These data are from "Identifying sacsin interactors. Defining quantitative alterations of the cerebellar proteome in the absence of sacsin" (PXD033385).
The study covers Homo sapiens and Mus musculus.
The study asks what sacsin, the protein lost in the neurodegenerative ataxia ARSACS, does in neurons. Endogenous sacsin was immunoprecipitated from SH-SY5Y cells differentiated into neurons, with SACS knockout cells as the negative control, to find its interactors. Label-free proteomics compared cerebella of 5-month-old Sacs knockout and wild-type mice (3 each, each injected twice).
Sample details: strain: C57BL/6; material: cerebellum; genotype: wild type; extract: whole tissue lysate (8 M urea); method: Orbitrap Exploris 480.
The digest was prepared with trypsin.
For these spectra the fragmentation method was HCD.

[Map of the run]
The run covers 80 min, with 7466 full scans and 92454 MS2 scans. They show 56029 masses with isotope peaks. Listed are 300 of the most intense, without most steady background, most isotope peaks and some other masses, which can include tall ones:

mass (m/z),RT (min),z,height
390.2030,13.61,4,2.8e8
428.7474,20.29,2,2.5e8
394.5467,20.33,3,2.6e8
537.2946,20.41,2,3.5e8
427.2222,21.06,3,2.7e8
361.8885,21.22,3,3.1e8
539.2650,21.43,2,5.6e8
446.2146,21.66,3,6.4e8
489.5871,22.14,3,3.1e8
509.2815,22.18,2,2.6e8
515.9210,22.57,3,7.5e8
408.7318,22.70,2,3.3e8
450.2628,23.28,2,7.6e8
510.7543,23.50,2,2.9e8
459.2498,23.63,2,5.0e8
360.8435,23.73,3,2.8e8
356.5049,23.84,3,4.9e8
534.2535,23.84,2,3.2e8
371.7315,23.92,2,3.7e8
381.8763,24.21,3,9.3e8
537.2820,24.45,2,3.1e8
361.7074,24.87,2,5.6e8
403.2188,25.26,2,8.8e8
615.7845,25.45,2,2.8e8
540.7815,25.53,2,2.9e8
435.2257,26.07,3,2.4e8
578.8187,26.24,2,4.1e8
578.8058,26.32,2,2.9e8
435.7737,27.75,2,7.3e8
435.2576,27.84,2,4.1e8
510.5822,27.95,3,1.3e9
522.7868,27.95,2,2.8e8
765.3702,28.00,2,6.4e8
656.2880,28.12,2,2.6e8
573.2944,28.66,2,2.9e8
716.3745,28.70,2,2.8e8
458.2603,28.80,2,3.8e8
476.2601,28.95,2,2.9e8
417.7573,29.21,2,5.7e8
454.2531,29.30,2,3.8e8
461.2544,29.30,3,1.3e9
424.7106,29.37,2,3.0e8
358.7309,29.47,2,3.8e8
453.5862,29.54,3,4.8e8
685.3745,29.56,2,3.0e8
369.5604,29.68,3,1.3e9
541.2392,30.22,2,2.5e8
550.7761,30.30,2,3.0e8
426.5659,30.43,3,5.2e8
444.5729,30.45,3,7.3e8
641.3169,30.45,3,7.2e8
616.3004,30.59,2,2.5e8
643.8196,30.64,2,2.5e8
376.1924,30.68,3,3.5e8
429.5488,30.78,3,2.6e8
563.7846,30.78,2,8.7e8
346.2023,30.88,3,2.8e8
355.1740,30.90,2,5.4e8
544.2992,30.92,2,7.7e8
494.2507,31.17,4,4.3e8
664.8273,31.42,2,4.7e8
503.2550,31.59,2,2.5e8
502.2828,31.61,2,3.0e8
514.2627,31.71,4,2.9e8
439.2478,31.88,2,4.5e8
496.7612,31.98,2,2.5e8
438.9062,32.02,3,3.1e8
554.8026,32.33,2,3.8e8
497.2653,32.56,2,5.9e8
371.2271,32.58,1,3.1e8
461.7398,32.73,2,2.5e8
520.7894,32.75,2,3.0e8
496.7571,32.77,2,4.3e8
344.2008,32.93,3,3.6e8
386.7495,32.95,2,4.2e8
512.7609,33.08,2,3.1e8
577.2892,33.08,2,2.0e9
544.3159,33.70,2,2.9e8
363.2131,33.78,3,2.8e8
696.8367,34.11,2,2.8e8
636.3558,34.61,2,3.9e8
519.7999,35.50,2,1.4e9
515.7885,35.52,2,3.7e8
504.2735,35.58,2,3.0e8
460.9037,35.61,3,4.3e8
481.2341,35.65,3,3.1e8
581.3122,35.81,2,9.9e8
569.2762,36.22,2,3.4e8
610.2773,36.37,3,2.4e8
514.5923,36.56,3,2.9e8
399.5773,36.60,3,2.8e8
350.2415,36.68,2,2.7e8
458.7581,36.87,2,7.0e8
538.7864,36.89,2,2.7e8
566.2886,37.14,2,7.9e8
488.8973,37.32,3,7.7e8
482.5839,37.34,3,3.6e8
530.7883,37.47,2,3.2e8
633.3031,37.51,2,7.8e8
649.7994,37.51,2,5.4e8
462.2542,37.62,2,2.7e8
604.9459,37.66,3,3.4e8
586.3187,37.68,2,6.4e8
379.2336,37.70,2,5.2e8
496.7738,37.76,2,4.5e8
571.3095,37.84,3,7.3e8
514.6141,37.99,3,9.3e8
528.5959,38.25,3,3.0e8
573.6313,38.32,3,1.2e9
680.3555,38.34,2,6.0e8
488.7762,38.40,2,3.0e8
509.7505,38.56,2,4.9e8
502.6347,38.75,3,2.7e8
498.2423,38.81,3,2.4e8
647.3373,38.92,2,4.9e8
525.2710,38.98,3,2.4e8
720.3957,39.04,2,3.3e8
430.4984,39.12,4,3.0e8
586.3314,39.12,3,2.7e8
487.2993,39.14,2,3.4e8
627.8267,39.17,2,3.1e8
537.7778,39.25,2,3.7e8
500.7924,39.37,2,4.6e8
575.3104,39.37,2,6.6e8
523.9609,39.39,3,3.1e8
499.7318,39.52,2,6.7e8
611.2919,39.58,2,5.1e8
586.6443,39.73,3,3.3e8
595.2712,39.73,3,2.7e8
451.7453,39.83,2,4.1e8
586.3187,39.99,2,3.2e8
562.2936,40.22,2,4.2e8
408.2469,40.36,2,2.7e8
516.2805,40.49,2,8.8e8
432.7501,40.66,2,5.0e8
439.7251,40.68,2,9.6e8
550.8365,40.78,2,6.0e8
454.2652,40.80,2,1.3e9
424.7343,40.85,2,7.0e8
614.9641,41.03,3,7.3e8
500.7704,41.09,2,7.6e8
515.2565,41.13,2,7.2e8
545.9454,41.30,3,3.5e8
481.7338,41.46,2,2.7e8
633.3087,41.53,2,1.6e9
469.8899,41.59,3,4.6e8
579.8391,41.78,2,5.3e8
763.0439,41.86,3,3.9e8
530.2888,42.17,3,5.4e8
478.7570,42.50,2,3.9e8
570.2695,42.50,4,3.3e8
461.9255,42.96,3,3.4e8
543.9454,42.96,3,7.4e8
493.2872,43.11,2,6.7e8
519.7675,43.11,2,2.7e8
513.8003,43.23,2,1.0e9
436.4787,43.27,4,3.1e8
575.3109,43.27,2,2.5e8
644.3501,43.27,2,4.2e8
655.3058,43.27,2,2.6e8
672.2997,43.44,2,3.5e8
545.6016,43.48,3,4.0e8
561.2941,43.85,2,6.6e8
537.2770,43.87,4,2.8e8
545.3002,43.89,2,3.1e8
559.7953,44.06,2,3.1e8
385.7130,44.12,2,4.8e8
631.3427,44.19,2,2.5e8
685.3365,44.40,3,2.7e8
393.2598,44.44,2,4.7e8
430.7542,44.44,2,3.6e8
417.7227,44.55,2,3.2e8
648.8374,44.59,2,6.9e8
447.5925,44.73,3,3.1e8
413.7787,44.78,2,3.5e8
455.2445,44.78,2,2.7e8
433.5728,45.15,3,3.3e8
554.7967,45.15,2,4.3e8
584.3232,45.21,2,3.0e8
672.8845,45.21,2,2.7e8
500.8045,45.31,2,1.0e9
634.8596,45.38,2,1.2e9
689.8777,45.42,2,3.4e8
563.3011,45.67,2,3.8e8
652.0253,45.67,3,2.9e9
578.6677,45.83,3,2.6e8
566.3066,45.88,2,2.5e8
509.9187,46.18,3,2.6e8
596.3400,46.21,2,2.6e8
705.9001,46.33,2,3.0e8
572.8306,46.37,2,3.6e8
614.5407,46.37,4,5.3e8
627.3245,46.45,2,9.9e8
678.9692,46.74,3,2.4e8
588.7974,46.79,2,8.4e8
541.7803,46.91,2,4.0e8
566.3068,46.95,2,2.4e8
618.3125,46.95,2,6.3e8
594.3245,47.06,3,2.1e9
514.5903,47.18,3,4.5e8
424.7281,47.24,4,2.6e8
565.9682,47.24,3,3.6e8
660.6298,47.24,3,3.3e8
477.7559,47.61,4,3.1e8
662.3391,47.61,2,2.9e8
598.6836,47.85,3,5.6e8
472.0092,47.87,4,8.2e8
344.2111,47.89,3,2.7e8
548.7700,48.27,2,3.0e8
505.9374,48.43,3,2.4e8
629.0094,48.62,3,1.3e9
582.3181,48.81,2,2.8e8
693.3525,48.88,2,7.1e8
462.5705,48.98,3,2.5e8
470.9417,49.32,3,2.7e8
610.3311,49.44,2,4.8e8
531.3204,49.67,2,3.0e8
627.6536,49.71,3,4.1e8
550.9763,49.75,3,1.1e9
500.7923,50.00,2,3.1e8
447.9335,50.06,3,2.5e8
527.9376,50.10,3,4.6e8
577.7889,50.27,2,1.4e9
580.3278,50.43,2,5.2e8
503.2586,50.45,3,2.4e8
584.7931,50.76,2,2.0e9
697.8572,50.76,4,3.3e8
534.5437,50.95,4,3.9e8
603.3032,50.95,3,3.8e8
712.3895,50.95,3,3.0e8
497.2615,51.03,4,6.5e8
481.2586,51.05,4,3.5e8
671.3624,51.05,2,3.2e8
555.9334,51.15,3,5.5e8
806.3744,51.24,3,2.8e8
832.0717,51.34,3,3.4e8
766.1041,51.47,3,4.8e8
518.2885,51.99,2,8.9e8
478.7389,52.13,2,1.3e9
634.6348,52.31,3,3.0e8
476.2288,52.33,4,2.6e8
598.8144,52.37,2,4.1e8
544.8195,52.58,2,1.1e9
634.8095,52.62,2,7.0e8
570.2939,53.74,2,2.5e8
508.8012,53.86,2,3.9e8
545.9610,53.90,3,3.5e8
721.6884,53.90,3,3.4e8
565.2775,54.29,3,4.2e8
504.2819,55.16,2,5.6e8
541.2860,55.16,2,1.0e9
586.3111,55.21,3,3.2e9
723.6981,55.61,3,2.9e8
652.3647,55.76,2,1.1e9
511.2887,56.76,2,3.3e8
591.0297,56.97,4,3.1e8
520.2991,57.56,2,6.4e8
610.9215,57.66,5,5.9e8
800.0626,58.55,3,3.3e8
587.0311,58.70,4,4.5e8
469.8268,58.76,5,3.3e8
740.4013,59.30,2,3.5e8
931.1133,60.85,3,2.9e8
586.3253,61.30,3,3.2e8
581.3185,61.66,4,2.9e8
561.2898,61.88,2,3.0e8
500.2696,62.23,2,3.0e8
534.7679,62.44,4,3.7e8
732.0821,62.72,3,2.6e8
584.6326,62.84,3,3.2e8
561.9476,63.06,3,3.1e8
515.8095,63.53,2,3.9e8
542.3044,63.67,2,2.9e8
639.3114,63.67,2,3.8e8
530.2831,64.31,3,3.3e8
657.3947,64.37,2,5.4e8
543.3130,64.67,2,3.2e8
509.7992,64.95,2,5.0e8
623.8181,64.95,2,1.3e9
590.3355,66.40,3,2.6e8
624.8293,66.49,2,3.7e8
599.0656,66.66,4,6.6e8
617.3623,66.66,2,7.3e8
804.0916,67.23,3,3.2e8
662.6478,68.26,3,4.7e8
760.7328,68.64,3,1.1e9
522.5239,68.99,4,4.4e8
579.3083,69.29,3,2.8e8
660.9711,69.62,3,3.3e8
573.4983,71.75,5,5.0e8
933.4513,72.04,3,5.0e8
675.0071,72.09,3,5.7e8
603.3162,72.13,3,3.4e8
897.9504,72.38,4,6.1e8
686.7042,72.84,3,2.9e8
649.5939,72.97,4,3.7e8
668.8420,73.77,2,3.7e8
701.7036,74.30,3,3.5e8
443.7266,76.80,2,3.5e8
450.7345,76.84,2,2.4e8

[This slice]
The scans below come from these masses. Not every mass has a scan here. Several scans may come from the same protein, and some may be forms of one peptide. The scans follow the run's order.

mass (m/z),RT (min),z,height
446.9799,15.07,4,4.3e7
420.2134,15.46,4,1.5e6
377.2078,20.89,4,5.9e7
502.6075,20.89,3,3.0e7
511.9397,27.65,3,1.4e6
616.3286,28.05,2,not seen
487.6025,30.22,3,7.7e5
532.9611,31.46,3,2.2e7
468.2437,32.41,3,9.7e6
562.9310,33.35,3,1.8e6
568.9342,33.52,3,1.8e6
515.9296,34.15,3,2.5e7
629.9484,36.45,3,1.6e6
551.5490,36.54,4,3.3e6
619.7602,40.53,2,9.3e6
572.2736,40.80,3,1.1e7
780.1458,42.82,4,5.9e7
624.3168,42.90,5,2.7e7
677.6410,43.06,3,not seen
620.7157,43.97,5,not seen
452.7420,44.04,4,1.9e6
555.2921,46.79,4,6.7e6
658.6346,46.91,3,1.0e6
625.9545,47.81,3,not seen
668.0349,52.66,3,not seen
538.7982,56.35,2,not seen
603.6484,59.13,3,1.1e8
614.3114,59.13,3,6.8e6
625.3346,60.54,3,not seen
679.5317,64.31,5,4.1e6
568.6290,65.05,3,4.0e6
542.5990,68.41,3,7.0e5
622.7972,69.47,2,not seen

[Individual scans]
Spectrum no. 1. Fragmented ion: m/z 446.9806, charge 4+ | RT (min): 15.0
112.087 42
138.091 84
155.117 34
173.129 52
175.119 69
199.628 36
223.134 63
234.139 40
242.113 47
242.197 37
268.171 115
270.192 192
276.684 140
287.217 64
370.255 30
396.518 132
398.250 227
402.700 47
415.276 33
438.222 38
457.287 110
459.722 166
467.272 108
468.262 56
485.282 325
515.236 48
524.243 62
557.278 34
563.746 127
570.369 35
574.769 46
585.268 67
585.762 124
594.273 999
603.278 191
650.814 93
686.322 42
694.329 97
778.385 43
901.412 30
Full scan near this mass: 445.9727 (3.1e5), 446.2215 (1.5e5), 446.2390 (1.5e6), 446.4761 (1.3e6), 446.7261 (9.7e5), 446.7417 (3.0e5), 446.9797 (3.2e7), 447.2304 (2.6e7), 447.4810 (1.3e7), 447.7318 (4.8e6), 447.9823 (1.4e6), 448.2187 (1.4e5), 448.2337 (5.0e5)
Marked peaks: 112.087 (R-NH3 immonium) | 175.119 (y1) | 199.628 (b3^2) | 223.134 (y3^2) | 234.139 (b4-H2O^2) | 242.197 (a2) | 270.192 (b2) | 370.255 (a3) | 396.518 (y10^3) | 398.250 (b3) | 402.700 (y6^2) | 457.287 (a4) | 459.722 (y7^2) | 467.272 (b4-H2O) | 485.282 (b4) | 515.236 (y8-H2O^2) | 524.243 (y8^2) | 557.278 (y4-NH3) | 585.268 (y10-H2O^2) | 585.762 (y10-NH3^2) | 594.273 (y10^2) | 650.814 (y11^2) | 686.322 (y5-NH3) | 694.329 (y12^2) | 901.412 (y7-NH3)
Peptide call: RLQSIGT[Dehydrated]ENTEENRR
How sure: 0.50
Close rivals: RLQSIGTE[Dehydrated]NTEENRR 0.15; RLQS[Dehydrated]IGTENTEENRR 0.05; anything else 0.30
Same sequence; the site is what is uncertain.

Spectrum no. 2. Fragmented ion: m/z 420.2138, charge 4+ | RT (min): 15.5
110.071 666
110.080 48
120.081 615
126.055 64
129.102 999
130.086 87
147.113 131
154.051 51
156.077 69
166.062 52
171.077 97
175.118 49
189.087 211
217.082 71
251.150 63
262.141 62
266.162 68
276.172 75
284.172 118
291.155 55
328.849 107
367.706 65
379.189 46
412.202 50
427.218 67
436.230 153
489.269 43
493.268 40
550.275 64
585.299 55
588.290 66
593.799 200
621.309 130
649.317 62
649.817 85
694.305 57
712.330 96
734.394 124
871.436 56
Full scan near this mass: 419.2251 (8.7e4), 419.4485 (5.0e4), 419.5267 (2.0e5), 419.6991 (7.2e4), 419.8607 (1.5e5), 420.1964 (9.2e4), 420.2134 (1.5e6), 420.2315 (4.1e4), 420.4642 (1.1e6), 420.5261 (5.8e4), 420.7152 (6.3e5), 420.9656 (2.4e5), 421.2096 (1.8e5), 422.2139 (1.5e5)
Marked peaks: 110.071 (H immonium) | 120.081 (F immonium) | 129.102 (y1-H2O) | 130.086 (y1-NH3) | 147.113 (y1) | 189.087 (int(SE-CO)) | 217.082 (int(SE)) | 251.150 (int(IH)) | 266.162 (y2-H2O) | 276.172 (b2) | 284.172 (y2) | 291.155 (y7^3) | 328.849 (y8^3) | 367.706 (y6^2) | 427.218 (y7-H2O^2) | 436.230 (y7^2) | 550.275 (y4) | 593.799 (y10^2) | 621.309 (y5) | 649.317 (y11-H2O^2) | 649.817 (y11-NH3^2) | 694.305 (b6) | 734.394 (y6)
Peptide call: FKSESDIHLAEHHK
How sure: 0.99

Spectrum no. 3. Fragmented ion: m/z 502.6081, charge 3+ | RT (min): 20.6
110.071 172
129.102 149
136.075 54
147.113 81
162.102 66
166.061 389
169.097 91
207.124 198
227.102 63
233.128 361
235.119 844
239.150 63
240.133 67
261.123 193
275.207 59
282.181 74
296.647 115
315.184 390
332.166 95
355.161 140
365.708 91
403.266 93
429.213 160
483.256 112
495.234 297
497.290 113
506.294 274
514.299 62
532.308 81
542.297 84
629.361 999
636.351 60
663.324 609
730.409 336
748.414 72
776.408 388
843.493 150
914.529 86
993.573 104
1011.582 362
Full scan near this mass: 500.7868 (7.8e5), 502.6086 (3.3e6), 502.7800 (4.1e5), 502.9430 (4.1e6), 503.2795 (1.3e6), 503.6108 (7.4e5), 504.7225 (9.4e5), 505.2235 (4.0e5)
Marked peaks: 110.071 (H immonium) | 129.102 (y1-H2O) | 136.075 (Y immonium) | 147.113 (y1) | 169.097 (int(PA)) | 207.124 (a2) | 227.102 (int(PE)) | 233.128 (int(PY-CO)) | 235.119 (b2) | 261.123 (int(PY)) | 275.207 (y2) | 282.181 (int(PAL)) | 296.647 (b5^2) | 315.184 (y5^2) | 355.161 (int(PEQ)) | 365.708 (y6^2) | 403.266 (y3) | 429.213 (int(PYPA)) | 483.256 (int(PEQK)) | 495.234 (b4) | 497.290 (y9-H2O^2) | 506.294 (y9^2) | 514.299 (y4-H2O) | 532.308 (y4) | 542.297 (int(PYPAL)) | 629.361 (y5) | 636.351 (y11^2) | 663.324 (b6) | 730.409 (y6) | 748.414 (a7) | 776.408 (b7) | 843.493 (y7) | 914.529 (y8) | 993.573 (y9-H2O) | 1011.582 (y9)
Peptide call: PHPYPALTPEQKK
How sure: 0.99

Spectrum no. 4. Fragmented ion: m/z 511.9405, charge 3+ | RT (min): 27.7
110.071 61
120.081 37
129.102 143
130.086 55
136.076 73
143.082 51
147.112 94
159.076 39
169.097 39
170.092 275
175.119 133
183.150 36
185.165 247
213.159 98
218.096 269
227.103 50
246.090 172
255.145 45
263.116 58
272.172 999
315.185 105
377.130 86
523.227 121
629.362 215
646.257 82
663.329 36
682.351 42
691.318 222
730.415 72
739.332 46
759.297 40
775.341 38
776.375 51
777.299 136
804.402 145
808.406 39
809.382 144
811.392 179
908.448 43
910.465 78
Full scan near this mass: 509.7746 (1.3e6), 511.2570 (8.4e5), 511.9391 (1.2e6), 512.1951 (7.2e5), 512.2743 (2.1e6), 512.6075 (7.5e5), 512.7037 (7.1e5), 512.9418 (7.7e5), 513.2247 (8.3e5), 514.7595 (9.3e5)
Relative to scan 3, this peptide measures about 28.00 Da heavier. Recurring here: scan 3's y1, y5, y5^2 and y6. Shifted by that mass: that scan's b2 to 263.116, b4 to 523.227, b6 to 691.318, b7 to 804.402.
Marked peaks: 110.071 (H immonium) | 129.102 (y1-H2O) | 130.086 (y1-NH3) | 136.076 (Y immonium) | 147.112 (y1) | 263.116 (b2) | 315.185 (y5^2) | 523.227 (b4) | 629.362 (y5) | 663.329 (a6) | 691.318 (b6) | 730.415 (y6) | 804.402 (b7)
Peptide call: [Formyl]-PHPYPALTPEQKK
How sure: 0.85
Close rivals: anything else 0.15

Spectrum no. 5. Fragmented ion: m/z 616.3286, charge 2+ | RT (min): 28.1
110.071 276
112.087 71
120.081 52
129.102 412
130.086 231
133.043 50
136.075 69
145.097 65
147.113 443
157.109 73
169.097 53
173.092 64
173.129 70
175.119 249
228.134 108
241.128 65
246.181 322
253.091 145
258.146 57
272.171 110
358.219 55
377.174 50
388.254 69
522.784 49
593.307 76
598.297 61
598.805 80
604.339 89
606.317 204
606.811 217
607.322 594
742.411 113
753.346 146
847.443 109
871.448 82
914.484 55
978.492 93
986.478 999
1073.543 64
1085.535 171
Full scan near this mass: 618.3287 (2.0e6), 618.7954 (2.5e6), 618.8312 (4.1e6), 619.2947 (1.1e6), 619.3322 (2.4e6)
Marked peaks: 112.087 (R-NH3 immonium) | 129.102 (y1-H2O) | 130.086 (y1-NH3) | 147.113 (y1) | 241.128 (b2-NH3) | 246.181 (y2) | 607.322 (parent-H2O^2) | 742.411 (b6) | 871.448 (b7) | 986.478 (b8) | 1085.535 (b9)
Peptide call: TRLELEEDVK
How sure: 0.90

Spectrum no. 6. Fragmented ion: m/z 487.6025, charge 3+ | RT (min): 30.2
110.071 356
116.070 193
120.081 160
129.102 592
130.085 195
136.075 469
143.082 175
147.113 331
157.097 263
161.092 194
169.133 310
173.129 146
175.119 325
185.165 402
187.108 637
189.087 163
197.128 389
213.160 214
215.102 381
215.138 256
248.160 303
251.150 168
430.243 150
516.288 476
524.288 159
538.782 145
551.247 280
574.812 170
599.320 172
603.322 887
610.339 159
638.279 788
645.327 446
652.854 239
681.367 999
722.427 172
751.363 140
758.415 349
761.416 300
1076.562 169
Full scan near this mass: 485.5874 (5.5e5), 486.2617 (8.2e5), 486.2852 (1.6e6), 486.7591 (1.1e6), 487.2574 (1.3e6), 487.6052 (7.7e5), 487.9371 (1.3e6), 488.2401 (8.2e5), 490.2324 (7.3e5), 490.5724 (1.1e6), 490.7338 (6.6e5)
Marked peaks: 129.102 (a2) | 136.075 (Y immonium) | 157.097 (b2) | 175.119 (y1) | 524.288 (y9^2) | 574.812 (y10^2) | 603.322 (y11^2) | 610.339 (y5-NH3) | 652.854 (y12^2) | 681.367 (y13^2)
Peptide call: VGVGTSYGLPQARR
How sure: 0.90

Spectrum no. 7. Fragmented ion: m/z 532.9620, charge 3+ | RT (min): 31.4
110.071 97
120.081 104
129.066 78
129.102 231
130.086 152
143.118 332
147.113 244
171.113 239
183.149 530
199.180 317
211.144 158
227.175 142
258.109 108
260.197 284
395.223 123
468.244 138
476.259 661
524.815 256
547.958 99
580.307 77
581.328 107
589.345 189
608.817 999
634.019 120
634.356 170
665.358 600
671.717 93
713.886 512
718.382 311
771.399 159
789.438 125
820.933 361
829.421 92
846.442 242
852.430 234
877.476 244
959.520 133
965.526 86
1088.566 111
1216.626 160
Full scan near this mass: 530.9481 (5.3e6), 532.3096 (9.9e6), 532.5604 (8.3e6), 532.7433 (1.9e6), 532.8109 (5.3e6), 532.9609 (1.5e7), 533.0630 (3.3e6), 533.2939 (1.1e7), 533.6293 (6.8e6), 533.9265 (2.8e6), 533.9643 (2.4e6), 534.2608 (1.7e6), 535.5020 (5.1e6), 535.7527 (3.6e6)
Marked peaks: 129.066 (int(GA)) | 129.102 (y1-H2O) | 130.086 (y1-NH3) | 143.118 (a2) | 147.113 (y1) | 171.113 (b2) | 183.149 (int(PL-CO)) | 211.144 (int(PL)) | 258.109 (int(QE)) | 468.244 (int(PLGAE)) | 476.259 (y13^3) | 580.307 (y10^2) | 581.328 (int(PLGAEL)) | 589.345 (y5) | 608.817 (y11^2) | 665.358 (y12^2) | 713.886 (y13^2) | 718.382 (y6) | 829.421 (y7-NH3) | 846.442 (y7) | 959.520 (y8) | 1088.566 (y9) | 1216.626 (y11)
Peptide call: VAPLGAELQESARQK
How sure: 0.99

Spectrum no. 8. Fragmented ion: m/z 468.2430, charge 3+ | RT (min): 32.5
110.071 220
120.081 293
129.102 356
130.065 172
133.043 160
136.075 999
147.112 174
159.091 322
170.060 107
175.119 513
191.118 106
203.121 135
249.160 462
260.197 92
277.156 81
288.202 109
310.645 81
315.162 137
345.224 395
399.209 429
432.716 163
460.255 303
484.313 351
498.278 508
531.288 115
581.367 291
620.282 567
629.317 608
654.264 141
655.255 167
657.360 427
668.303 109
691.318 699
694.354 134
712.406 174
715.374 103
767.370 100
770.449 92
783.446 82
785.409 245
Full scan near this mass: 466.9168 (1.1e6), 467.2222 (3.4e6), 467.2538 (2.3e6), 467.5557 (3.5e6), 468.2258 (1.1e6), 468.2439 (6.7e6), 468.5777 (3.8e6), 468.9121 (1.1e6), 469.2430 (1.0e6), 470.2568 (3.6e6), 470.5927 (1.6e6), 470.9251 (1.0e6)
Marked peaks: 133.043 (C(cam) immonium) | 175.119 (y1) | 288.202 (y2) | 310.645 (y5^2) | 345.224 (y3) | 460.255 (y4) | 484.313 (b4) | 581.367 (b5) | 620.282 (y5) | 691.318 (y6) | 712.406 (b6) | 783.446 (b7)
Peptide call: KIIEPMAC[Carbamidomethyl]DGLR
How sure: 0.99

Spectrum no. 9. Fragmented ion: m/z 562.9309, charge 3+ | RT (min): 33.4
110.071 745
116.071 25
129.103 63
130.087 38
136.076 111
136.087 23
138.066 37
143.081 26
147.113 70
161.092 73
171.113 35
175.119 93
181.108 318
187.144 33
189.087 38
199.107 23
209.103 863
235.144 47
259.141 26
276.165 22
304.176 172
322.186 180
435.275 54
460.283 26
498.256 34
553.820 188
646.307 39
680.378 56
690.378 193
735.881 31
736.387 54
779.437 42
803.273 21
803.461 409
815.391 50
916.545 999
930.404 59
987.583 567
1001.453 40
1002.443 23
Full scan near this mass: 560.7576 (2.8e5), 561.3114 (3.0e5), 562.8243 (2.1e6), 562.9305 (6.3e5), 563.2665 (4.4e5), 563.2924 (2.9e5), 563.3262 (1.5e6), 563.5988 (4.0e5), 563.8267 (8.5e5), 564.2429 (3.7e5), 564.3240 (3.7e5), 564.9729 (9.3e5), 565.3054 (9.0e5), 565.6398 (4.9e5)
Marked peaks: 129.103 (y1-H2O) | 130.087 (y1-NH3) | 147.113 (y1) | 161.092 (a2) | 189.087 (b2) | 815.391 (y7) | 930.404 (y8) | 1001.453 (y9)
Peptide call: TSPTEGLADNT[Dehydrated]NDLEK
How sure: 0.20
Close rivals: TSPTEGLADNTND[Dehydrated]LEK 0.10; TSPTEGLADNTNDLE[Dehydrated]K 0.10; anything else 0.60
Same sequence; the site is what is uncertain.

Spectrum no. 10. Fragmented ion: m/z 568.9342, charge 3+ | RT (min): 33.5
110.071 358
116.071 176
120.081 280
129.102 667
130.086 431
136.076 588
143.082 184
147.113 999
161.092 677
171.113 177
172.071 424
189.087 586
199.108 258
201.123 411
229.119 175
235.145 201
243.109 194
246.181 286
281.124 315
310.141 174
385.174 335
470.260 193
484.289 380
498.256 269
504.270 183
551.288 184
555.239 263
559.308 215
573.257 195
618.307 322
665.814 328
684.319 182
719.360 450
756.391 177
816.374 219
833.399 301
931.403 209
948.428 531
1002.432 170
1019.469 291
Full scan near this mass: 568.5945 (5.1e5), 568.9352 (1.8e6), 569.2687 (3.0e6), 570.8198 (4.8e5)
Marked peaks: 129.102 (y1-H2O) | 130.086 (y1-NH3) | 147.113 (y1) | 161.092 (a2) | 171.113 (int(GL)) | 189.087 (b2) | 199.108 (int(PT)) | 201.123 (int(DL-CO)) | 229.119 (int(DL)) | 385.174 (int(PTEG)) | 498.256 (int(PTEGL)) | 504.270 (y4) | 555.239 (b6-H2O) | 573.257 (b6) | 618.307 (y5) | 719.360 (y6) | 816.374 (y7-NH3) | 833.399 (y7) | 931.403 (y8-NH3) | 948.428 (y8) | 1002.432 (y9-NH3) | 1019.469 (y9)
Peptide call: TSPTEGLADNTNDLEK
How sure: 0.99

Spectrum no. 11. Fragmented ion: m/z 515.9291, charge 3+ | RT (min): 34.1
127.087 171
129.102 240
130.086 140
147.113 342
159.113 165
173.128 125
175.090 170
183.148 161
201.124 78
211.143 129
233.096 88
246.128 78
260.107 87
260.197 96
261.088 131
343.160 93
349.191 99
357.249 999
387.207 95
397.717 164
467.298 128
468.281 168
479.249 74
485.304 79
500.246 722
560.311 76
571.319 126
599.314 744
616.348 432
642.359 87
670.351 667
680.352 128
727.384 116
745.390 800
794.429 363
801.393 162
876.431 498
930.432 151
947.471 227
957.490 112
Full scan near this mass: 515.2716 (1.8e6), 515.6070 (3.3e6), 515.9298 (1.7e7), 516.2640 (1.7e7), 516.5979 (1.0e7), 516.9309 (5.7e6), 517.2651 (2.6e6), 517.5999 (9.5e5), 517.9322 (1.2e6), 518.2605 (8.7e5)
Marked peaks: 129.102 (y1-H2O) | 130.086 (y1-NH3) | 147.113 (y1) | 183.148 (int(PL-CO)) | 211.143 (int(PL)) | 233.096 (int(ME-CO)) | 260.107 (int(MQ)) | 260.197 (y2) | 261.088 (int(ME)) | 343.160 (int(DGAV)) | 357.249 (y3) | 467.298 (y4-H2O) | 468.281 (y4-NH3) | 485.304 (y4) | 500.246 (b5) | 571.319 (a6) | 599.314 (b6) | 616.348 (y5) | 642.359 (a7) | 670.351 (b7) | 727.384 (y6-H2O) | 745.390 (y6) | 801.393 (b8) | 876.431 (y7) | 930.432 (b9) | 947.471 (y8)
Peptide call: KQDGAVAMEMQPLK
How sure: 0.99

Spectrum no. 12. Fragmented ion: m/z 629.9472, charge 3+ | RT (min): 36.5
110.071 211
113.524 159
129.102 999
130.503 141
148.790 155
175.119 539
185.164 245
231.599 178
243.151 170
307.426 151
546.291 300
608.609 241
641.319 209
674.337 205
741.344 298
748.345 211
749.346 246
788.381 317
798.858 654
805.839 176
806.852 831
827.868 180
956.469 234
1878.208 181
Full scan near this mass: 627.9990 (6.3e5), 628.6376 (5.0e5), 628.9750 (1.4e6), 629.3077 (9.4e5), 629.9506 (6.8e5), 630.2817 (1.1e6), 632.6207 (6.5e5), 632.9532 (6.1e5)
Marked peaks: no assignments
Peptide call: no confident match

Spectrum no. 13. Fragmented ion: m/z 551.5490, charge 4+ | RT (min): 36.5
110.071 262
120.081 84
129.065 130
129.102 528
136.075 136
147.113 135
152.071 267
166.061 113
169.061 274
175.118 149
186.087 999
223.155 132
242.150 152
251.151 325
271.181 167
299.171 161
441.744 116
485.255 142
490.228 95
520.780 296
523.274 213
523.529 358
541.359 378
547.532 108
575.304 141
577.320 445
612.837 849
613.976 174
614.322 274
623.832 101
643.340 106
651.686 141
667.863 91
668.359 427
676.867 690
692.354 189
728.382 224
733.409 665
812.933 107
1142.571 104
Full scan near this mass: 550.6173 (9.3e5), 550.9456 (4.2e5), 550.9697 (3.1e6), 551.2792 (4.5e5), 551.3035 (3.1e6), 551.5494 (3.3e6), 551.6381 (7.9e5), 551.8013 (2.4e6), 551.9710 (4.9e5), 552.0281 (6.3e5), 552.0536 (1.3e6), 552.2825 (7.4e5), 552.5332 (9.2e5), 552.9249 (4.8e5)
Marked peaks: 110.071 (H immonium) | 129.102 (y1-H2O) | 147.113 (y1) | 223.155 (a2) | 251.151 (b2) | 623.832 (y11^2) | 651.686 (y17^3) | 812.933 (y14^2)
Peptide call: LHISQLQHENSILRGAQMK
How sure: 0.90

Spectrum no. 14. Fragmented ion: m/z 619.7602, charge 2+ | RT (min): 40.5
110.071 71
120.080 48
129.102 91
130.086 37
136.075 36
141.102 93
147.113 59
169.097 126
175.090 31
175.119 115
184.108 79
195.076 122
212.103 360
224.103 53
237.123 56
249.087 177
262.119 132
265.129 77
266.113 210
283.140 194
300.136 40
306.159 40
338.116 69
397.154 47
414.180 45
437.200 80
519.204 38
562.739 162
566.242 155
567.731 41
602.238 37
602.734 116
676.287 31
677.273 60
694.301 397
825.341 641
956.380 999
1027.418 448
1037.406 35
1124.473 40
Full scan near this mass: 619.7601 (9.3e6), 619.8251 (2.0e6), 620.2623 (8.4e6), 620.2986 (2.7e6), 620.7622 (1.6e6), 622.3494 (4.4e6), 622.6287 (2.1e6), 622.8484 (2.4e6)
Marked peaks: 141.102 (int(PA-CO)) | 169.097 (int(PA)) | 175.119 (y1) | 184.108 (a2) | 195.076 (b2-NH3) | 212.103 (b2) | 265.129 (b3-H2O) | 266.113 (b3-NH3) | 283.140 (b3) | 300.136 (int(PAM)) | 306.159 (y2) | 397.154 (b4-NH3) | 414.180 (b4) | 437.200 (y3) | 562.739 (y9^2) | 566.242 (y4) | 676.287 (y5-H2O) | 677.273 (y5-NH3) | 694.301 (y5) | 825.341 (y6) | 956.380 (y7) | 1027.418 (y8) | 1124.473 (y9)
Peptide call: NPAMMQEMMR
How sure: 0.99

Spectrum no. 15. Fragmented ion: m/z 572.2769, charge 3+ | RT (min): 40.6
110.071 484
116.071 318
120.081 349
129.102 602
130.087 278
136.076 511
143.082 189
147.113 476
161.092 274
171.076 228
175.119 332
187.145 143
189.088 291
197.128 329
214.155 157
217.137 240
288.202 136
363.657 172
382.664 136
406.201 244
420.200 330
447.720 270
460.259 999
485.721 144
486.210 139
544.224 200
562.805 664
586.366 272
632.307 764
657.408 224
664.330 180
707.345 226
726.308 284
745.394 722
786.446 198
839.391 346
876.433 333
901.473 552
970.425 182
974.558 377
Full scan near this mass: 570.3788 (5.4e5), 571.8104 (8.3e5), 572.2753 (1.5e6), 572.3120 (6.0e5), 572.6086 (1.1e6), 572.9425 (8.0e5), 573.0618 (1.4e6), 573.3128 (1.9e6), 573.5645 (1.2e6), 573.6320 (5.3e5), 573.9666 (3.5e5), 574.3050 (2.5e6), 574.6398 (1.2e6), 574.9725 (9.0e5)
Marked peaks: 110.071 (H immonium) | 129.102 (y1-H2O) | 130.087 (y1-NH3) | 147.113 (y1) | 363.657 (b6^2) | 420.200 (b7^2) | 460.259 (y4) | 485.721 (b8^2) | 632.307 (y6) | 726.308 (b6) | 745.394 (y7) | 839.391 (b7) | 876.433 (y8) | 970.425 (b8)
Peptide call: DSKHEELMLGDPCLK
How sure: 0.90

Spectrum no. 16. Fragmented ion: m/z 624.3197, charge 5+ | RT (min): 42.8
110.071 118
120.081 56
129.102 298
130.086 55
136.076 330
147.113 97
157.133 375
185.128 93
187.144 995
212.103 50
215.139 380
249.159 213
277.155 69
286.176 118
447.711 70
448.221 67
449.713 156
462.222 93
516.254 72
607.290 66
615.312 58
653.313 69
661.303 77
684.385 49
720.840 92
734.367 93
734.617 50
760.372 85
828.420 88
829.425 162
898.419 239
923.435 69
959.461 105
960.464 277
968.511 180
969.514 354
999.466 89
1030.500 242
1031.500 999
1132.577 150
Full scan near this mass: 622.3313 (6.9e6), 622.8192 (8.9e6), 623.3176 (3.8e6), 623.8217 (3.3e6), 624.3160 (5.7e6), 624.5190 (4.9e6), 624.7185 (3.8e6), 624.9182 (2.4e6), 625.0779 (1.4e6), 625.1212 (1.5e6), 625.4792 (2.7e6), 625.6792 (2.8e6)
Marked peaks: 110.071 (H immonium) | 129.102 (y1-H2O) | 130.086 (y1-NH3) | 136.076 (Y immonium) | 147.113 (y1) | 157.133 (a2) | 185.128 (b2) | 449.713 (y8^2) | 462.222 (b8^2) | 607.290 (y5) | 653.313 (b12-H2O^2) | 661.303 (b6) | 720.840 (y13^2) | 760.372 (b7) | 898.419 (y8) | 923.435 (b8) | 999.466 (y9)
Peptide call: ALSDHHVYLEGTLLKPNMVTPGHAC[Carbamidomethyl]TQK
How sure: 0.90

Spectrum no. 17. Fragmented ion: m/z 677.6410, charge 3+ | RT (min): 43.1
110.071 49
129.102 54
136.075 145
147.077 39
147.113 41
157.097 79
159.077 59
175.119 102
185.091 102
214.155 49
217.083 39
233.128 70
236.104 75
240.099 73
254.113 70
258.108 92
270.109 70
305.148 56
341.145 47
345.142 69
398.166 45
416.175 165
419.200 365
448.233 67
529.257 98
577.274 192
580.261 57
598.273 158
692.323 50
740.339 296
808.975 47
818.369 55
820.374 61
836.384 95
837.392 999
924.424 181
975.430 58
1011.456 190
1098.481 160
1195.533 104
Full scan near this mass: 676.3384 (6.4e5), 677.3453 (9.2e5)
Marked peaks: 136.075 (Y immonium) | 157.097 (int(SP-CO)) | 159.077 (b2) | 175.119 (y1) | 185.091 (int(SP)) | 217.083 (int(SE)) | 240.099 (int(EQ-H2O)) | 258.108 (int(EQ)) | 270.109 (b3-H2O) | 345.142 (int(SEQ)) | 398.166 (b4-H2O) | 416.175 (b4) | 419.200 (y6^2) | 448.233 (y3) | 529.257 (b5) | 577.274 (y4) | 598.273 (y10^2) | 692.323 (b6) | 740.339 (y5) | 818.369 (b8-H2O) | 820.374 (y6-NH3) | 836.384 (b8) | 837.392 (y6) | 924.424 (y7) | 1011.456 (y8) | 1098.481 (y9) | 1195.533 (y10)
Peptide call: ASEQIYGSPSSSPYEC[Carbamidomethyl]LR
How sure: 0.99

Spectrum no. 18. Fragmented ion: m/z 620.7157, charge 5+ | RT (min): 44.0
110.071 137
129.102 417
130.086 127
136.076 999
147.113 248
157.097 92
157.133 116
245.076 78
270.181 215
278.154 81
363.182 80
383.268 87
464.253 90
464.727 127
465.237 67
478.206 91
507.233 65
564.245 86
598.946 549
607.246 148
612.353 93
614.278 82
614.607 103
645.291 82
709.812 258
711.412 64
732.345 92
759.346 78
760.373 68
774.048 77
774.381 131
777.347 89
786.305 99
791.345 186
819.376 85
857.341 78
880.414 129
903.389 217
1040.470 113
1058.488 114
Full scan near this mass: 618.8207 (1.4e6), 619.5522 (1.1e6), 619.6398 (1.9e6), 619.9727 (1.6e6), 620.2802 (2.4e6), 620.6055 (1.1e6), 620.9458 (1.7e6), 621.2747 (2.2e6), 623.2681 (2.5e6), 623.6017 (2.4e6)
Marked peaks: 110.071 (H immonium) | 129.102 (y1-H2O) | 130.086 (y1-NH3) | 136.076 (Y immonium) | 147.113 (y1) | 157.133 (a2) | 760.373 (b7) | 880.414 (y8)
Peptide call: ALSDHHVYLEGTLLKPNMVTPGHAC[Carbamidomethyl]T[Dehydrated]QK
How sure: 0.30
Close rivals: anything else 0.70

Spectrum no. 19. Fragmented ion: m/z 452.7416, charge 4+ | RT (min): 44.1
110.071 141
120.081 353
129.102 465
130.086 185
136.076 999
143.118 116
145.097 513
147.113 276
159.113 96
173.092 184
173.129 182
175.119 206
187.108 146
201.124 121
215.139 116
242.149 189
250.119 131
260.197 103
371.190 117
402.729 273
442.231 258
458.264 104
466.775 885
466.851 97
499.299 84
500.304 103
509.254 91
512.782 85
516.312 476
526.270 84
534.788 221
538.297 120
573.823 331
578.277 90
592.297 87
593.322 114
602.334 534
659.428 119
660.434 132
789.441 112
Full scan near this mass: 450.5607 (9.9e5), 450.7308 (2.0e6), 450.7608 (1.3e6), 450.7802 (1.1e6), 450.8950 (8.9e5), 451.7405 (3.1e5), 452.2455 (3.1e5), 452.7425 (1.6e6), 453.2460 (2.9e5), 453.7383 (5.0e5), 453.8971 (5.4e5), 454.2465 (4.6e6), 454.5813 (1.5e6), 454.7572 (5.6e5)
Marked peaks: 129.102 (y1-H2O) | 130.086 (y1-NH3) | 136.076 (Y immonium) | 147.113 (y1) | 159.113 (int(VS-CO)) | 187.108 (int(VS)) | 242.149 (b2) | 260.197 (y2) | 371.190 (b3) | 442.231 (b4) | 458.264 (y8-NH3^2) | 466.775 (y8^2) | 516.312 (y9^2) | 573.823 (y10^2) | 593.322 (y11-H2O^2) | 602.334 (y11^2)
Peptide call: IQEAYGDVSGLCRRLK
How sure: 0.99

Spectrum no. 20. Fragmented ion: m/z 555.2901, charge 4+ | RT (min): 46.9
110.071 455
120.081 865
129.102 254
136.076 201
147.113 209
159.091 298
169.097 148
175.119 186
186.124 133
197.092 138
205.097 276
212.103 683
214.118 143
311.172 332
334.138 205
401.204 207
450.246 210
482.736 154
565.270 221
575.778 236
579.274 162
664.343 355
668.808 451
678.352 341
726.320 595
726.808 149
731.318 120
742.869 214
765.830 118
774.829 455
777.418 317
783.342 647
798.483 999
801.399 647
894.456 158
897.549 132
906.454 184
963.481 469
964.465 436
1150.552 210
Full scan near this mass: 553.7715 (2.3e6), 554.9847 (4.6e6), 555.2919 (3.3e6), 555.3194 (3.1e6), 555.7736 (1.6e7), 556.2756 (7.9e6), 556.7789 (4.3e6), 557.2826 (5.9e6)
Marked peaks: 110.071 (H immonium) | 120.081 (F immonium) | 136.076 (Y immonium) | 159.091 (W immonium) | 175.119 (y1) | 186.124 (int(VN-CO)) | 214.118 (int(VN)) | 401.204 (y6^2) | 450.246 (y3) | 482.736 (y7^2) | 565.270 (y4) | 575.778 (y8^2) | 664.343 (y5) | 668.808 (y10^2) | 726.320 (y11^2) | 774.829 (y12-NH3^2) | 783.342 (y12^2) | 801.399 (y6) | 964.465 (y7) | 1150.552 (y8)
Peptide call: ALLKKVNDGEWYHVDFQR
How sure: 0.99

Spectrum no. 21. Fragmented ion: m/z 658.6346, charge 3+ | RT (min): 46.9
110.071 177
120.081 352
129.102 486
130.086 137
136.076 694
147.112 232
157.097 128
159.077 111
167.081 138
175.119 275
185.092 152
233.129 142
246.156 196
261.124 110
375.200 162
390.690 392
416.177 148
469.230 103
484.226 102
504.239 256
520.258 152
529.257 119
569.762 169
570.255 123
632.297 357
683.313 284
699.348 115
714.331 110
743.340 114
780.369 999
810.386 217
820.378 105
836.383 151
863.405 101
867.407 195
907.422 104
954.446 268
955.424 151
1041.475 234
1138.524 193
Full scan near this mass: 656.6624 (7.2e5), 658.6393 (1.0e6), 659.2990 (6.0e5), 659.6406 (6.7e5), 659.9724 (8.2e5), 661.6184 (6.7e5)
Against scan 17, the neutral mass is about 57.02 Da lighter. Shared peaks include that scan's b2, b4, b5, b8 and y1. Shifted by that mass, divided by the ion's charge: scan 17's y4 to 520.258, y5 to 683.313, y6 to 780.369, y6^2 to 390.690, y7 to 867.407.
Marked peaks: 136.076 (Y immonium) | 157.097 (int(SP-CO)) | 159.077 (b2) | 167.081 (int(SP-H2O)) | 175.119 (y1) | 185.092 (int(SP)) | 233.129 (int(PY-CO)) | 261.124 (int(PY)) | 390.690 (y6^2) | 416.177 (b4) | 520.258 (y4) | 529.257 (b5) | 569.762 (y10^2) | 683.313 (y5) | 780.369 (y6) | 836.383 (b8) | 867.407 (y7) | 954.446 (y8) | 1041.475 (y9) | 1138.524 (y10)
Peptide call: ASEQIYGSPSSSPYECLR
How sure: 0.99

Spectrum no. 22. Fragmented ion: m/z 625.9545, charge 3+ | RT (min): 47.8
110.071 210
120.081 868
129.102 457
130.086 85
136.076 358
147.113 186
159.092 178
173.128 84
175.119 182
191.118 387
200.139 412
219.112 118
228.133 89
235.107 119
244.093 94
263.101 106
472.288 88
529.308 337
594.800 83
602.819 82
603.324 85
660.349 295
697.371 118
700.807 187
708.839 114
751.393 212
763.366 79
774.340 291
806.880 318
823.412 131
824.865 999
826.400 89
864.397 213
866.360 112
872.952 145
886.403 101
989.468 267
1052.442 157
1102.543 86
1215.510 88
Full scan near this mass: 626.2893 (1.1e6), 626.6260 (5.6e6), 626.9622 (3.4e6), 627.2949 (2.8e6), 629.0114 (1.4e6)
Marked peaks: 120.081 (F immonium) | 136.076 (Y immonium) | 159.092 (W immonium) | 175.119 (y1) | 228.133 (y4-NH3^2) | 235.107 (a2) | 263.101 (b2) | 472.288 (y4) | 529.308 (y5) | 660.349 (y6) | 763.366 (y13^2) | 806.880 (y14^2) | 823.412 (y7) | 864.397 (y15^2) | 866.360 (b8) | 1052.442 (b9) | 1215.510 (b10)
Peptide call: FDSSDRSAWYMGPVTR selected as M+1
How sure: 0.99

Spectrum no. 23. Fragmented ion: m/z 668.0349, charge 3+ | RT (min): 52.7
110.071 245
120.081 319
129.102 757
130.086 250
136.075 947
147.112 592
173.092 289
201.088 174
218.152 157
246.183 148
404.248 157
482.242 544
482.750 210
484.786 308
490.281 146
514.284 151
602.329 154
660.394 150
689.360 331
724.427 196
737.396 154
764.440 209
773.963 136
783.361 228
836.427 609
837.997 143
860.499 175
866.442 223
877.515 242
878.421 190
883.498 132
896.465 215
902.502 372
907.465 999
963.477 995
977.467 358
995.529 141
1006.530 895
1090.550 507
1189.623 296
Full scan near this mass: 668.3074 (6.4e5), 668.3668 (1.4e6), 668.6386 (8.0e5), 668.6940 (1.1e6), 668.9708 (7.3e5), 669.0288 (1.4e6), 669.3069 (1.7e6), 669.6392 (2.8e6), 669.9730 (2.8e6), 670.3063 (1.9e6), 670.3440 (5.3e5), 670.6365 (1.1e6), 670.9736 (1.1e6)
Marked peaks: 120.081 (F immonium) | 490.281 (b9-NH3^2) | 602.329 (y5) | 689.360 (y6) | 836.427 (y7) | 883.498 (b8) | 907.465 (y8) | 1006.530 (y9)
Peptide call: KINKPGNMIVAFSNLAER
How sure: 0.90

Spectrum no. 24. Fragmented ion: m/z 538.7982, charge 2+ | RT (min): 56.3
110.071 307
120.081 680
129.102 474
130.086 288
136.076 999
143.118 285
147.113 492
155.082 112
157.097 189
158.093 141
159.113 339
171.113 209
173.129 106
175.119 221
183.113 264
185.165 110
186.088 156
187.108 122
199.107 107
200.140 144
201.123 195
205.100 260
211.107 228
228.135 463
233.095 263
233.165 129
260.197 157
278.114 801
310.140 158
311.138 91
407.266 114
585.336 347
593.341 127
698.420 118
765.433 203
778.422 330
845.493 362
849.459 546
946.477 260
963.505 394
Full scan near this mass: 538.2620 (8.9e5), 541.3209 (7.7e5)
Marked peaks: 120.081 (F immonium) | 129.102 (y1-H2O) | 130.086 (y1-NH3) | 147.113 (y1) | 200.140 (a2) | 211.107 (b2-NH3) | 228.135 (b2) | 260.197 (y2) | 407.266 (y3) | 593.341 (y4) | 778.422 (y6) | 849.459 (y7) | 946.477 (y8-NH3) | 963.505 (y8)
Peptide call: LNAGQWFLK
How sure: 0.99

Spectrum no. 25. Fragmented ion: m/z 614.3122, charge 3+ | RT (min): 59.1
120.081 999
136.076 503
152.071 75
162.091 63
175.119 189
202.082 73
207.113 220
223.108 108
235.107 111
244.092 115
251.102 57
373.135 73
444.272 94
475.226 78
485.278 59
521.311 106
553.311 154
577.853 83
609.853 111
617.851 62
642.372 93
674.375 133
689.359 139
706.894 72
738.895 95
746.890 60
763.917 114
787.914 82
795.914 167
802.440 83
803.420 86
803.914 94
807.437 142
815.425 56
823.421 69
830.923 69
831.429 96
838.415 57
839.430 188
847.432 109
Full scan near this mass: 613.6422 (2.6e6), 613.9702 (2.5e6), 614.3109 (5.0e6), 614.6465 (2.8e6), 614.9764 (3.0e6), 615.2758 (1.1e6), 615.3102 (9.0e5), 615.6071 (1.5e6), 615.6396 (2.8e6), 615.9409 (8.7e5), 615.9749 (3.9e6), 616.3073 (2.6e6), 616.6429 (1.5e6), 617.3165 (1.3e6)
Marked peaks: 120.081 (F immonium) | 175.119 (y1) | 207.113 (a2) | 235.107 (b2) | 373.135 (int(NEE)) | 444.272 (y8^2) | 617.851 (y11^2) | 746.890 (y13^2) | 803.914 (y14^2) | 838.415 (y15-H2O^2) | 847.432 (y15^2)
Peptide call: FSNEEIAM[Dioxidation]ATVTALRR
How sure: 0.35
Close rivals: anything else 0.65

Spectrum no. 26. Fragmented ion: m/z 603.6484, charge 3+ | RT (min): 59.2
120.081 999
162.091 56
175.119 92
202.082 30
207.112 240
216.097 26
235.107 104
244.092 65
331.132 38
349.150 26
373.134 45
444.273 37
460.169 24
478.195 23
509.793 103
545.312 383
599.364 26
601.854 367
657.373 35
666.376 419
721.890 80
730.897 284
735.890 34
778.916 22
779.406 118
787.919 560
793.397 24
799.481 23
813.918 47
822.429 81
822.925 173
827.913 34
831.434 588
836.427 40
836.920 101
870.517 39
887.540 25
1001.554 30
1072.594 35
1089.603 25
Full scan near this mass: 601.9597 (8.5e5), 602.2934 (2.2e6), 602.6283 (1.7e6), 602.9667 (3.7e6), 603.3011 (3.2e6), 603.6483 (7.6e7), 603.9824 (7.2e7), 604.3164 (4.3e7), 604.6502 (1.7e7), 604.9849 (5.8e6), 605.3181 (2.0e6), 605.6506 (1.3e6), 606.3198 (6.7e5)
Marked peaks: 120.081 (F immonium) | 175.119 (y1) | 202.082 (int(SN)) | 207.112 (a2) | 216.097 (int(NE-CO)) | 235.107 (b2) | 244.092 (int(NE)) | 349.150 (b3) | 373.134 (int(NEE)) | 444.273 (y8^2) | 460.169 (int(SNEE)) | 478.195 (b4) | 509.793 (y9^2) | 545.312 (y10^2) | 599.364 (y5-NH3) | 601.854 (y11^2) | 657.373 (y12-H2O^2) | 666.376 (y12^2) | 721.890 (y13-H2O^2) | 730.897 (y13^2) | 778.916 (y14-H2O^2) | 779.406 (y14-NH3^2) | 787.919 (y14^2) | 799.481 (y7-NH3) | 822.429 (y15-H2O^2) | 822.925 (y15-NH3^2) | 831.434 (y15^2) | 870.517 (y8-NH3) | 887.540 (y8) | 1001.554 (y9-NH3) | 1072.594 (y10-NH3)
Peptide call: FSNEEIAMATVTALRR
How sure: 0.99

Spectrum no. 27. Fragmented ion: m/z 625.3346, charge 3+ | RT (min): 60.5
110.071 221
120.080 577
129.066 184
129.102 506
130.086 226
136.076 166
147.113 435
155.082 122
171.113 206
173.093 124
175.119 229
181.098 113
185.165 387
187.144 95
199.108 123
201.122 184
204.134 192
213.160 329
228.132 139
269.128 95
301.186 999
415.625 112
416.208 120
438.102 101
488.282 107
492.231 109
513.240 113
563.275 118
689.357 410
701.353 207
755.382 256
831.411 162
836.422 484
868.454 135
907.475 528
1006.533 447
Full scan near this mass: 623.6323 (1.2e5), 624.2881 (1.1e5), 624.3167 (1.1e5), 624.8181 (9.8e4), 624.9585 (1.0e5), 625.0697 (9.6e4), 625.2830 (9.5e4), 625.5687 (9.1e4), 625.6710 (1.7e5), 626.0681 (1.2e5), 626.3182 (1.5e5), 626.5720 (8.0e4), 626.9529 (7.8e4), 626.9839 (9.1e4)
Relative to scan 23, this peptide measures about 128.10 Da lighter. The peaks in common include scan 23's y6, y7, y8 and y9. Shifted by that mass: that scan's b8 to 755.382 (b7 here).
Marked peaks: 120.080 (F immonium) | 175.119 (y1) | 228.132 (b2) | 488.282 (y4) | 689.357 (y6) | 755.382 (b7) | 836.422 (y7) | 868.454 (b8) | 907.475 (y8) | 1006.533 (y9)
Peptide call: INKPGNMIVAFSNLAER
How sure: 0.99

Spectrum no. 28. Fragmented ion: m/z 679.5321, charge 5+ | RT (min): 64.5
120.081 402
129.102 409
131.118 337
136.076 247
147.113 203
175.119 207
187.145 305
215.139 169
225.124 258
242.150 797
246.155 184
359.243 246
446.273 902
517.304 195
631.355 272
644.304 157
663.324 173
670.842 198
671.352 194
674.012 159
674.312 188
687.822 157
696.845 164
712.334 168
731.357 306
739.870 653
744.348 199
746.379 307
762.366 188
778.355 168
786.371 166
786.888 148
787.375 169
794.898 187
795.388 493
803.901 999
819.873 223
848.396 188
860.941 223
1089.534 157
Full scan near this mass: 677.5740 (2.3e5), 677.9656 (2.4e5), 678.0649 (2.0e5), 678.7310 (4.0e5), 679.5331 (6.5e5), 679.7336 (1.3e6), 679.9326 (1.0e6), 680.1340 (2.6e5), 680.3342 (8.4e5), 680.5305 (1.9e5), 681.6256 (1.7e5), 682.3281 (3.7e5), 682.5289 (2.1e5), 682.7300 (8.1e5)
Marked peaks: 120.081 (F immonium) | 175.119 (y1) | 187.145 (int(TL-CO)) | 215.139 (int(TL)) | 225.124 (b2-NH3) | 242.150 (b2) | 246.155 (y2) | 359.243 (y3) | 446.273 (y4) | 517.304 (y5) | 631.355 (y6) | 731.357 (y13-NH3^2) | 739.870 (y13^2) | 744.348 (b6) | 746.379 (y7) | 778.355 (b13-H2O^2) | 787.375 (b13^2) | 794.898 (y14-H2O^2) | 795.388 (y14-NH3^2) | 803.901 (y14^2)
Peptide call: LQEEMLQREEAESTLQSFRQDVDNASLAR
How sure: 0.90

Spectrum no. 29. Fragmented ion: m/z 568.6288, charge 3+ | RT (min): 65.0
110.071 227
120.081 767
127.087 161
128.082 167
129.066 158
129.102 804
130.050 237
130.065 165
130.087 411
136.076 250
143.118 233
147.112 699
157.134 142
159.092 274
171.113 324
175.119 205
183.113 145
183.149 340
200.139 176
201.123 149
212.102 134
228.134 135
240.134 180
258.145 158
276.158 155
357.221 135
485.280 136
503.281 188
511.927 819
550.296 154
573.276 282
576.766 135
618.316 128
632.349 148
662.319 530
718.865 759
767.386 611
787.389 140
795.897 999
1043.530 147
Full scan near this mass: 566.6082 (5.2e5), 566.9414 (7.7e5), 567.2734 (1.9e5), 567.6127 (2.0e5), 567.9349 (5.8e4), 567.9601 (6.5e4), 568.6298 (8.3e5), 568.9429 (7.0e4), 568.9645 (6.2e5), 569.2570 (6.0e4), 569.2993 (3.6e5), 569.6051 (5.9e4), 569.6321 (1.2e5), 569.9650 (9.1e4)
Marked peaks: 120.081 (F immonium) | 129.102 (y1-H2O) | 130.087 (y1-NH3) | 143.118 (a2) | 147.112 (y1) | 159.092 (W immonium) | 171.113 (b2) | 200.139 (int(NL-CO)) | 228.134 (int(NL)) | 258.145 (y2-H2O) | 276.158 (y2) | 503.281 (y4) | 511.927 (y12^3) | 618.316 (y5) | 662.319 (y10^2) | 718.865 (y11^2) | 767.386 (y12^2) | 787.389 (y13-NH3^2) | 795.897 (y13^2)
Peptide call: LGPLTRDFWDNLEK
How sure: 0.99

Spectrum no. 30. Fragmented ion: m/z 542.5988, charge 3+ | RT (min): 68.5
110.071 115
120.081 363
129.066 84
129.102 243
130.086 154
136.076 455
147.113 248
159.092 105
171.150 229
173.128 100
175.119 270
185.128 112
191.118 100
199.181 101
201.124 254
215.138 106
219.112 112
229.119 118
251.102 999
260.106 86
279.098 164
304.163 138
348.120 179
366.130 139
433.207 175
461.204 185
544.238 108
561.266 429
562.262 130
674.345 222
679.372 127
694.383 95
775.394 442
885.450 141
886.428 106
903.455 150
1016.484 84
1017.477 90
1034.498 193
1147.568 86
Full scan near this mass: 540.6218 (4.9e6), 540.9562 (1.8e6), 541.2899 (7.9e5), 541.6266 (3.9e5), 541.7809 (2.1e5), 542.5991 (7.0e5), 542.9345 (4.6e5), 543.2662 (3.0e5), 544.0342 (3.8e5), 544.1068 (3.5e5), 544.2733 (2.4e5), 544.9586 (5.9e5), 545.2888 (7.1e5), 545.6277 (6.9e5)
Marked peaks: 136.076 (Y immonium) | 173.128 (int(SL-CO)) | 175.119 (y1) | 201.124 (int(SL)) | 215.138 (int(TL)) | 251.102 (a2) | 260.106 (int(MQ)) | 279.098 (b2) | 304.163 (y2) | 348.120 (b3-H2O) | 366.130 (b3) | 433.207 (y3) | 461.204 (b4-H2O) | 544.238 (y4-NH3) | 561.266 (y4) | 674.345 (y5) | 775.394 (y6) | 885.450 (y7-H2O) | 886.428 (y7-NH3) | 903.455 (y7) | 1016.484 (y8-H2O) | 1017.477 (y8-NH3) | 1034.498 (y8) | 1147.568 (y9)
Peptide call: DYSLIMQTLQEER
How sure: 0.99

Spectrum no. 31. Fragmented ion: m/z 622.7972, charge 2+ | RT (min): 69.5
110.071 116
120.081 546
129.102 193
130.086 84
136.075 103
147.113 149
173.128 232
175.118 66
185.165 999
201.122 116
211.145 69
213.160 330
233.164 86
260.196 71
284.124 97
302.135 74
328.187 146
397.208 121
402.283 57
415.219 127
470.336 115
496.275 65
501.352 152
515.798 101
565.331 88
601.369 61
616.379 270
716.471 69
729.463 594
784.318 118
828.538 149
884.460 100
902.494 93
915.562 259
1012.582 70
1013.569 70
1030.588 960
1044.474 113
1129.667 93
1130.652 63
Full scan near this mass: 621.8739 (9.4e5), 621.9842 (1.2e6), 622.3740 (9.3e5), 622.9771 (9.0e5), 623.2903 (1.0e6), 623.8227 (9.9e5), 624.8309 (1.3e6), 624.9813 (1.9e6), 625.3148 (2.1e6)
Marked peaks: 120.081 (F immonium) | 129.102 (y1-H2O) | 130.086 (y1-NH3) | 147.113 (y1) | 173.128 (a2) | 201.122 (b2) | 784.318 (y6) | 1044.474 (y8)
Peptide call: SLFLFDEMDK
How sure: 0.50
Close rivals: SIFIFDEMDK 0.05; anything else 0.45
Leucine and isoleucine cannot be told apart here.

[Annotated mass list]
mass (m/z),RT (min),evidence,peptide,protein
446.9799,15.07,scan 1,RLQSIGT[Dehydrated]ENTEENRR (uncertain),"Aldoa, if the peptide is right"
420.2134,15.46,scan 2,FKSESDIHLAEHHK,Nbea
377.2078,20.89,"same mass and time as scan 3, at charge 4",PHPYPALTPEQKK,Aldoa
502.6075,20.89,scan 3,PHPYPALTPEQKK,Aldoa
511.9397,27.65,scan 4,[Formyl]-PHPYPALTPEQKK,Aldoa
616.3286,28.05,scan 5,TRLELEEDVK,Itm2c
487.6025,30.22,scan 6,VGVGTSYGLPQARR,Nbea
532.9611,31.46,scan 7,VAPLGAELQESARQK,Apoa1
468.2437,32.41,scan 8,KIIEPMAC[Carbamidomethyl]DGLR,Atp2b3
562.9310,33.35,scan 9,TSPTEGLADNT[Dehydrated]NDLEK (only a guess),"Atp2b3, if the peptide is right"
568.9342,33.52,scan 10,TSPTEGLADNTNDLEK,Atp2b3
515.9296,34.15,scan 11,KQDGAVAMEMQPLK,Atp2b3
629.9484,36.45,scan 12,unknown,-
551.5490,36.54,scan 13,LHISQLQHENSILRGAQMK,Dctn1
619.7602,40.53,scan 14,NPAMMQEMMR,Ubqln1 (or a close relative)
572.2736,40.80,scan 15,DSKHEELMLGDPCLK,Eprs1
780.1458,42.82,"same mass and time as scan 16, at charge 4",ALSDHHVYLEGTLLKPNMVTPGHAC[Carbamidomethyl]TQK,Aldoa
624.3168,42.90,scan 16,ALSDHHVYLEGTLLKPNMVTPGHAC[Carbamidomethyl]TQK,Aldoa
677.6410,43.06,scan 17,ASEQIYGSPSSSPYEC[Carbamidomethyl]LR,Dctn1
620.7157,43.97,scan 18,ALSDHHVYLEGTLLKPNMVTPGHAC[Carbamidomethyl]T[Dehydrated]QK (only a guess),"Aldoa, if the peptide is right"
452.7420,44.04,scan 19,IQEAYGDVSGLCRRLK,Atp2b3
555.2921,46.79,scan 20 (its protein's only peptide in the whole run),ALLKKVNDGEWYHVDFQR,NRXN1 (rests on one peptide)
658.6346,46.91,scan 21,ASEQIYGSPSSSPYECLR,Dctn1
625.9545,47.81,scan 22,FDSSDRSAWYMGPVTR selected as M+1,Crkl
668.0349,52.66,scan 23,KINKPGNMIVAFSNLAER,Ube4a
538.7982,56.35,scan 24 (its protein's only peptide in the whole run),LNAGQWFLK,Gdpd5 (rests on one peptide)
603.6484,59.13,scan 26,FSNEEIAMATVTALRR,Aldoa
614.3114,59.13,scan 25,FSNEEIAM[Dioxidation]ATVTALRR (only a guess),"Aldoa, if the peptide is right"
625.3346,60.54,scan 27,INKPGNMIVAFSNLAER,Ube4a
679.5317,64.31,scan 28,LQEEMLQREEAESTLQSFRQDVDNASLAR,Vim
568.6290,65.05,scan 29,LGPLTRDFWDNLEK,Apoa1
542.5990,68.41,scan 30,DYSLIMQTLQEER,Tmcc1
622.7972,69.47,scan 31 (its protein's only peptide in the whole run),SLFLFDEMDK (only a guess),"Tor2a (or a close relative), if the peptide is right (rests on one peptide)"

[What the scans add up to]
- Scans 2 and 6: 2 peptides of Neurobeachin (Nbea, Q9EPN1). These scans cover residues 408-421 and 2247-2260 of its 2936 residues.
- Scans 3, 4, 16 and 26: 3 peptides of Fructose-bisphosphate aldolase A (Aldoa, P05064). These scans cover residues 2-14 and 216-259 of its 364 residues. Scans 1, 18 and 25 may belong here too.
- Scans 7 and 29: 2 peptides of Apolipoprotein A-I (Apoa1, Q00623). These scans cover residues 87-100 and 142-156 of its 264 residues.
- Scans 8, 10, 11 and 19: 4 peptides of Calcium-transporting ATPase (Atp2b3, Q0VF55). These scans cover residues 49-80, 322-335 and 633-644 of its 1220 residues. Scan 9 may belong here too.
- Scans 13, 17 and 21: 2 peptides of Dynactin subunit 1 (Dctn1, O08788). These scans cover residues 873-890 and 1102-1120 of its 1281 residues.
- Scans 23 and 27: 2 peptides of Ubiquitin conjugation factor E4 A (Ube4a, E9Q735). These scans cover residues 915-932 of its 1028 residues.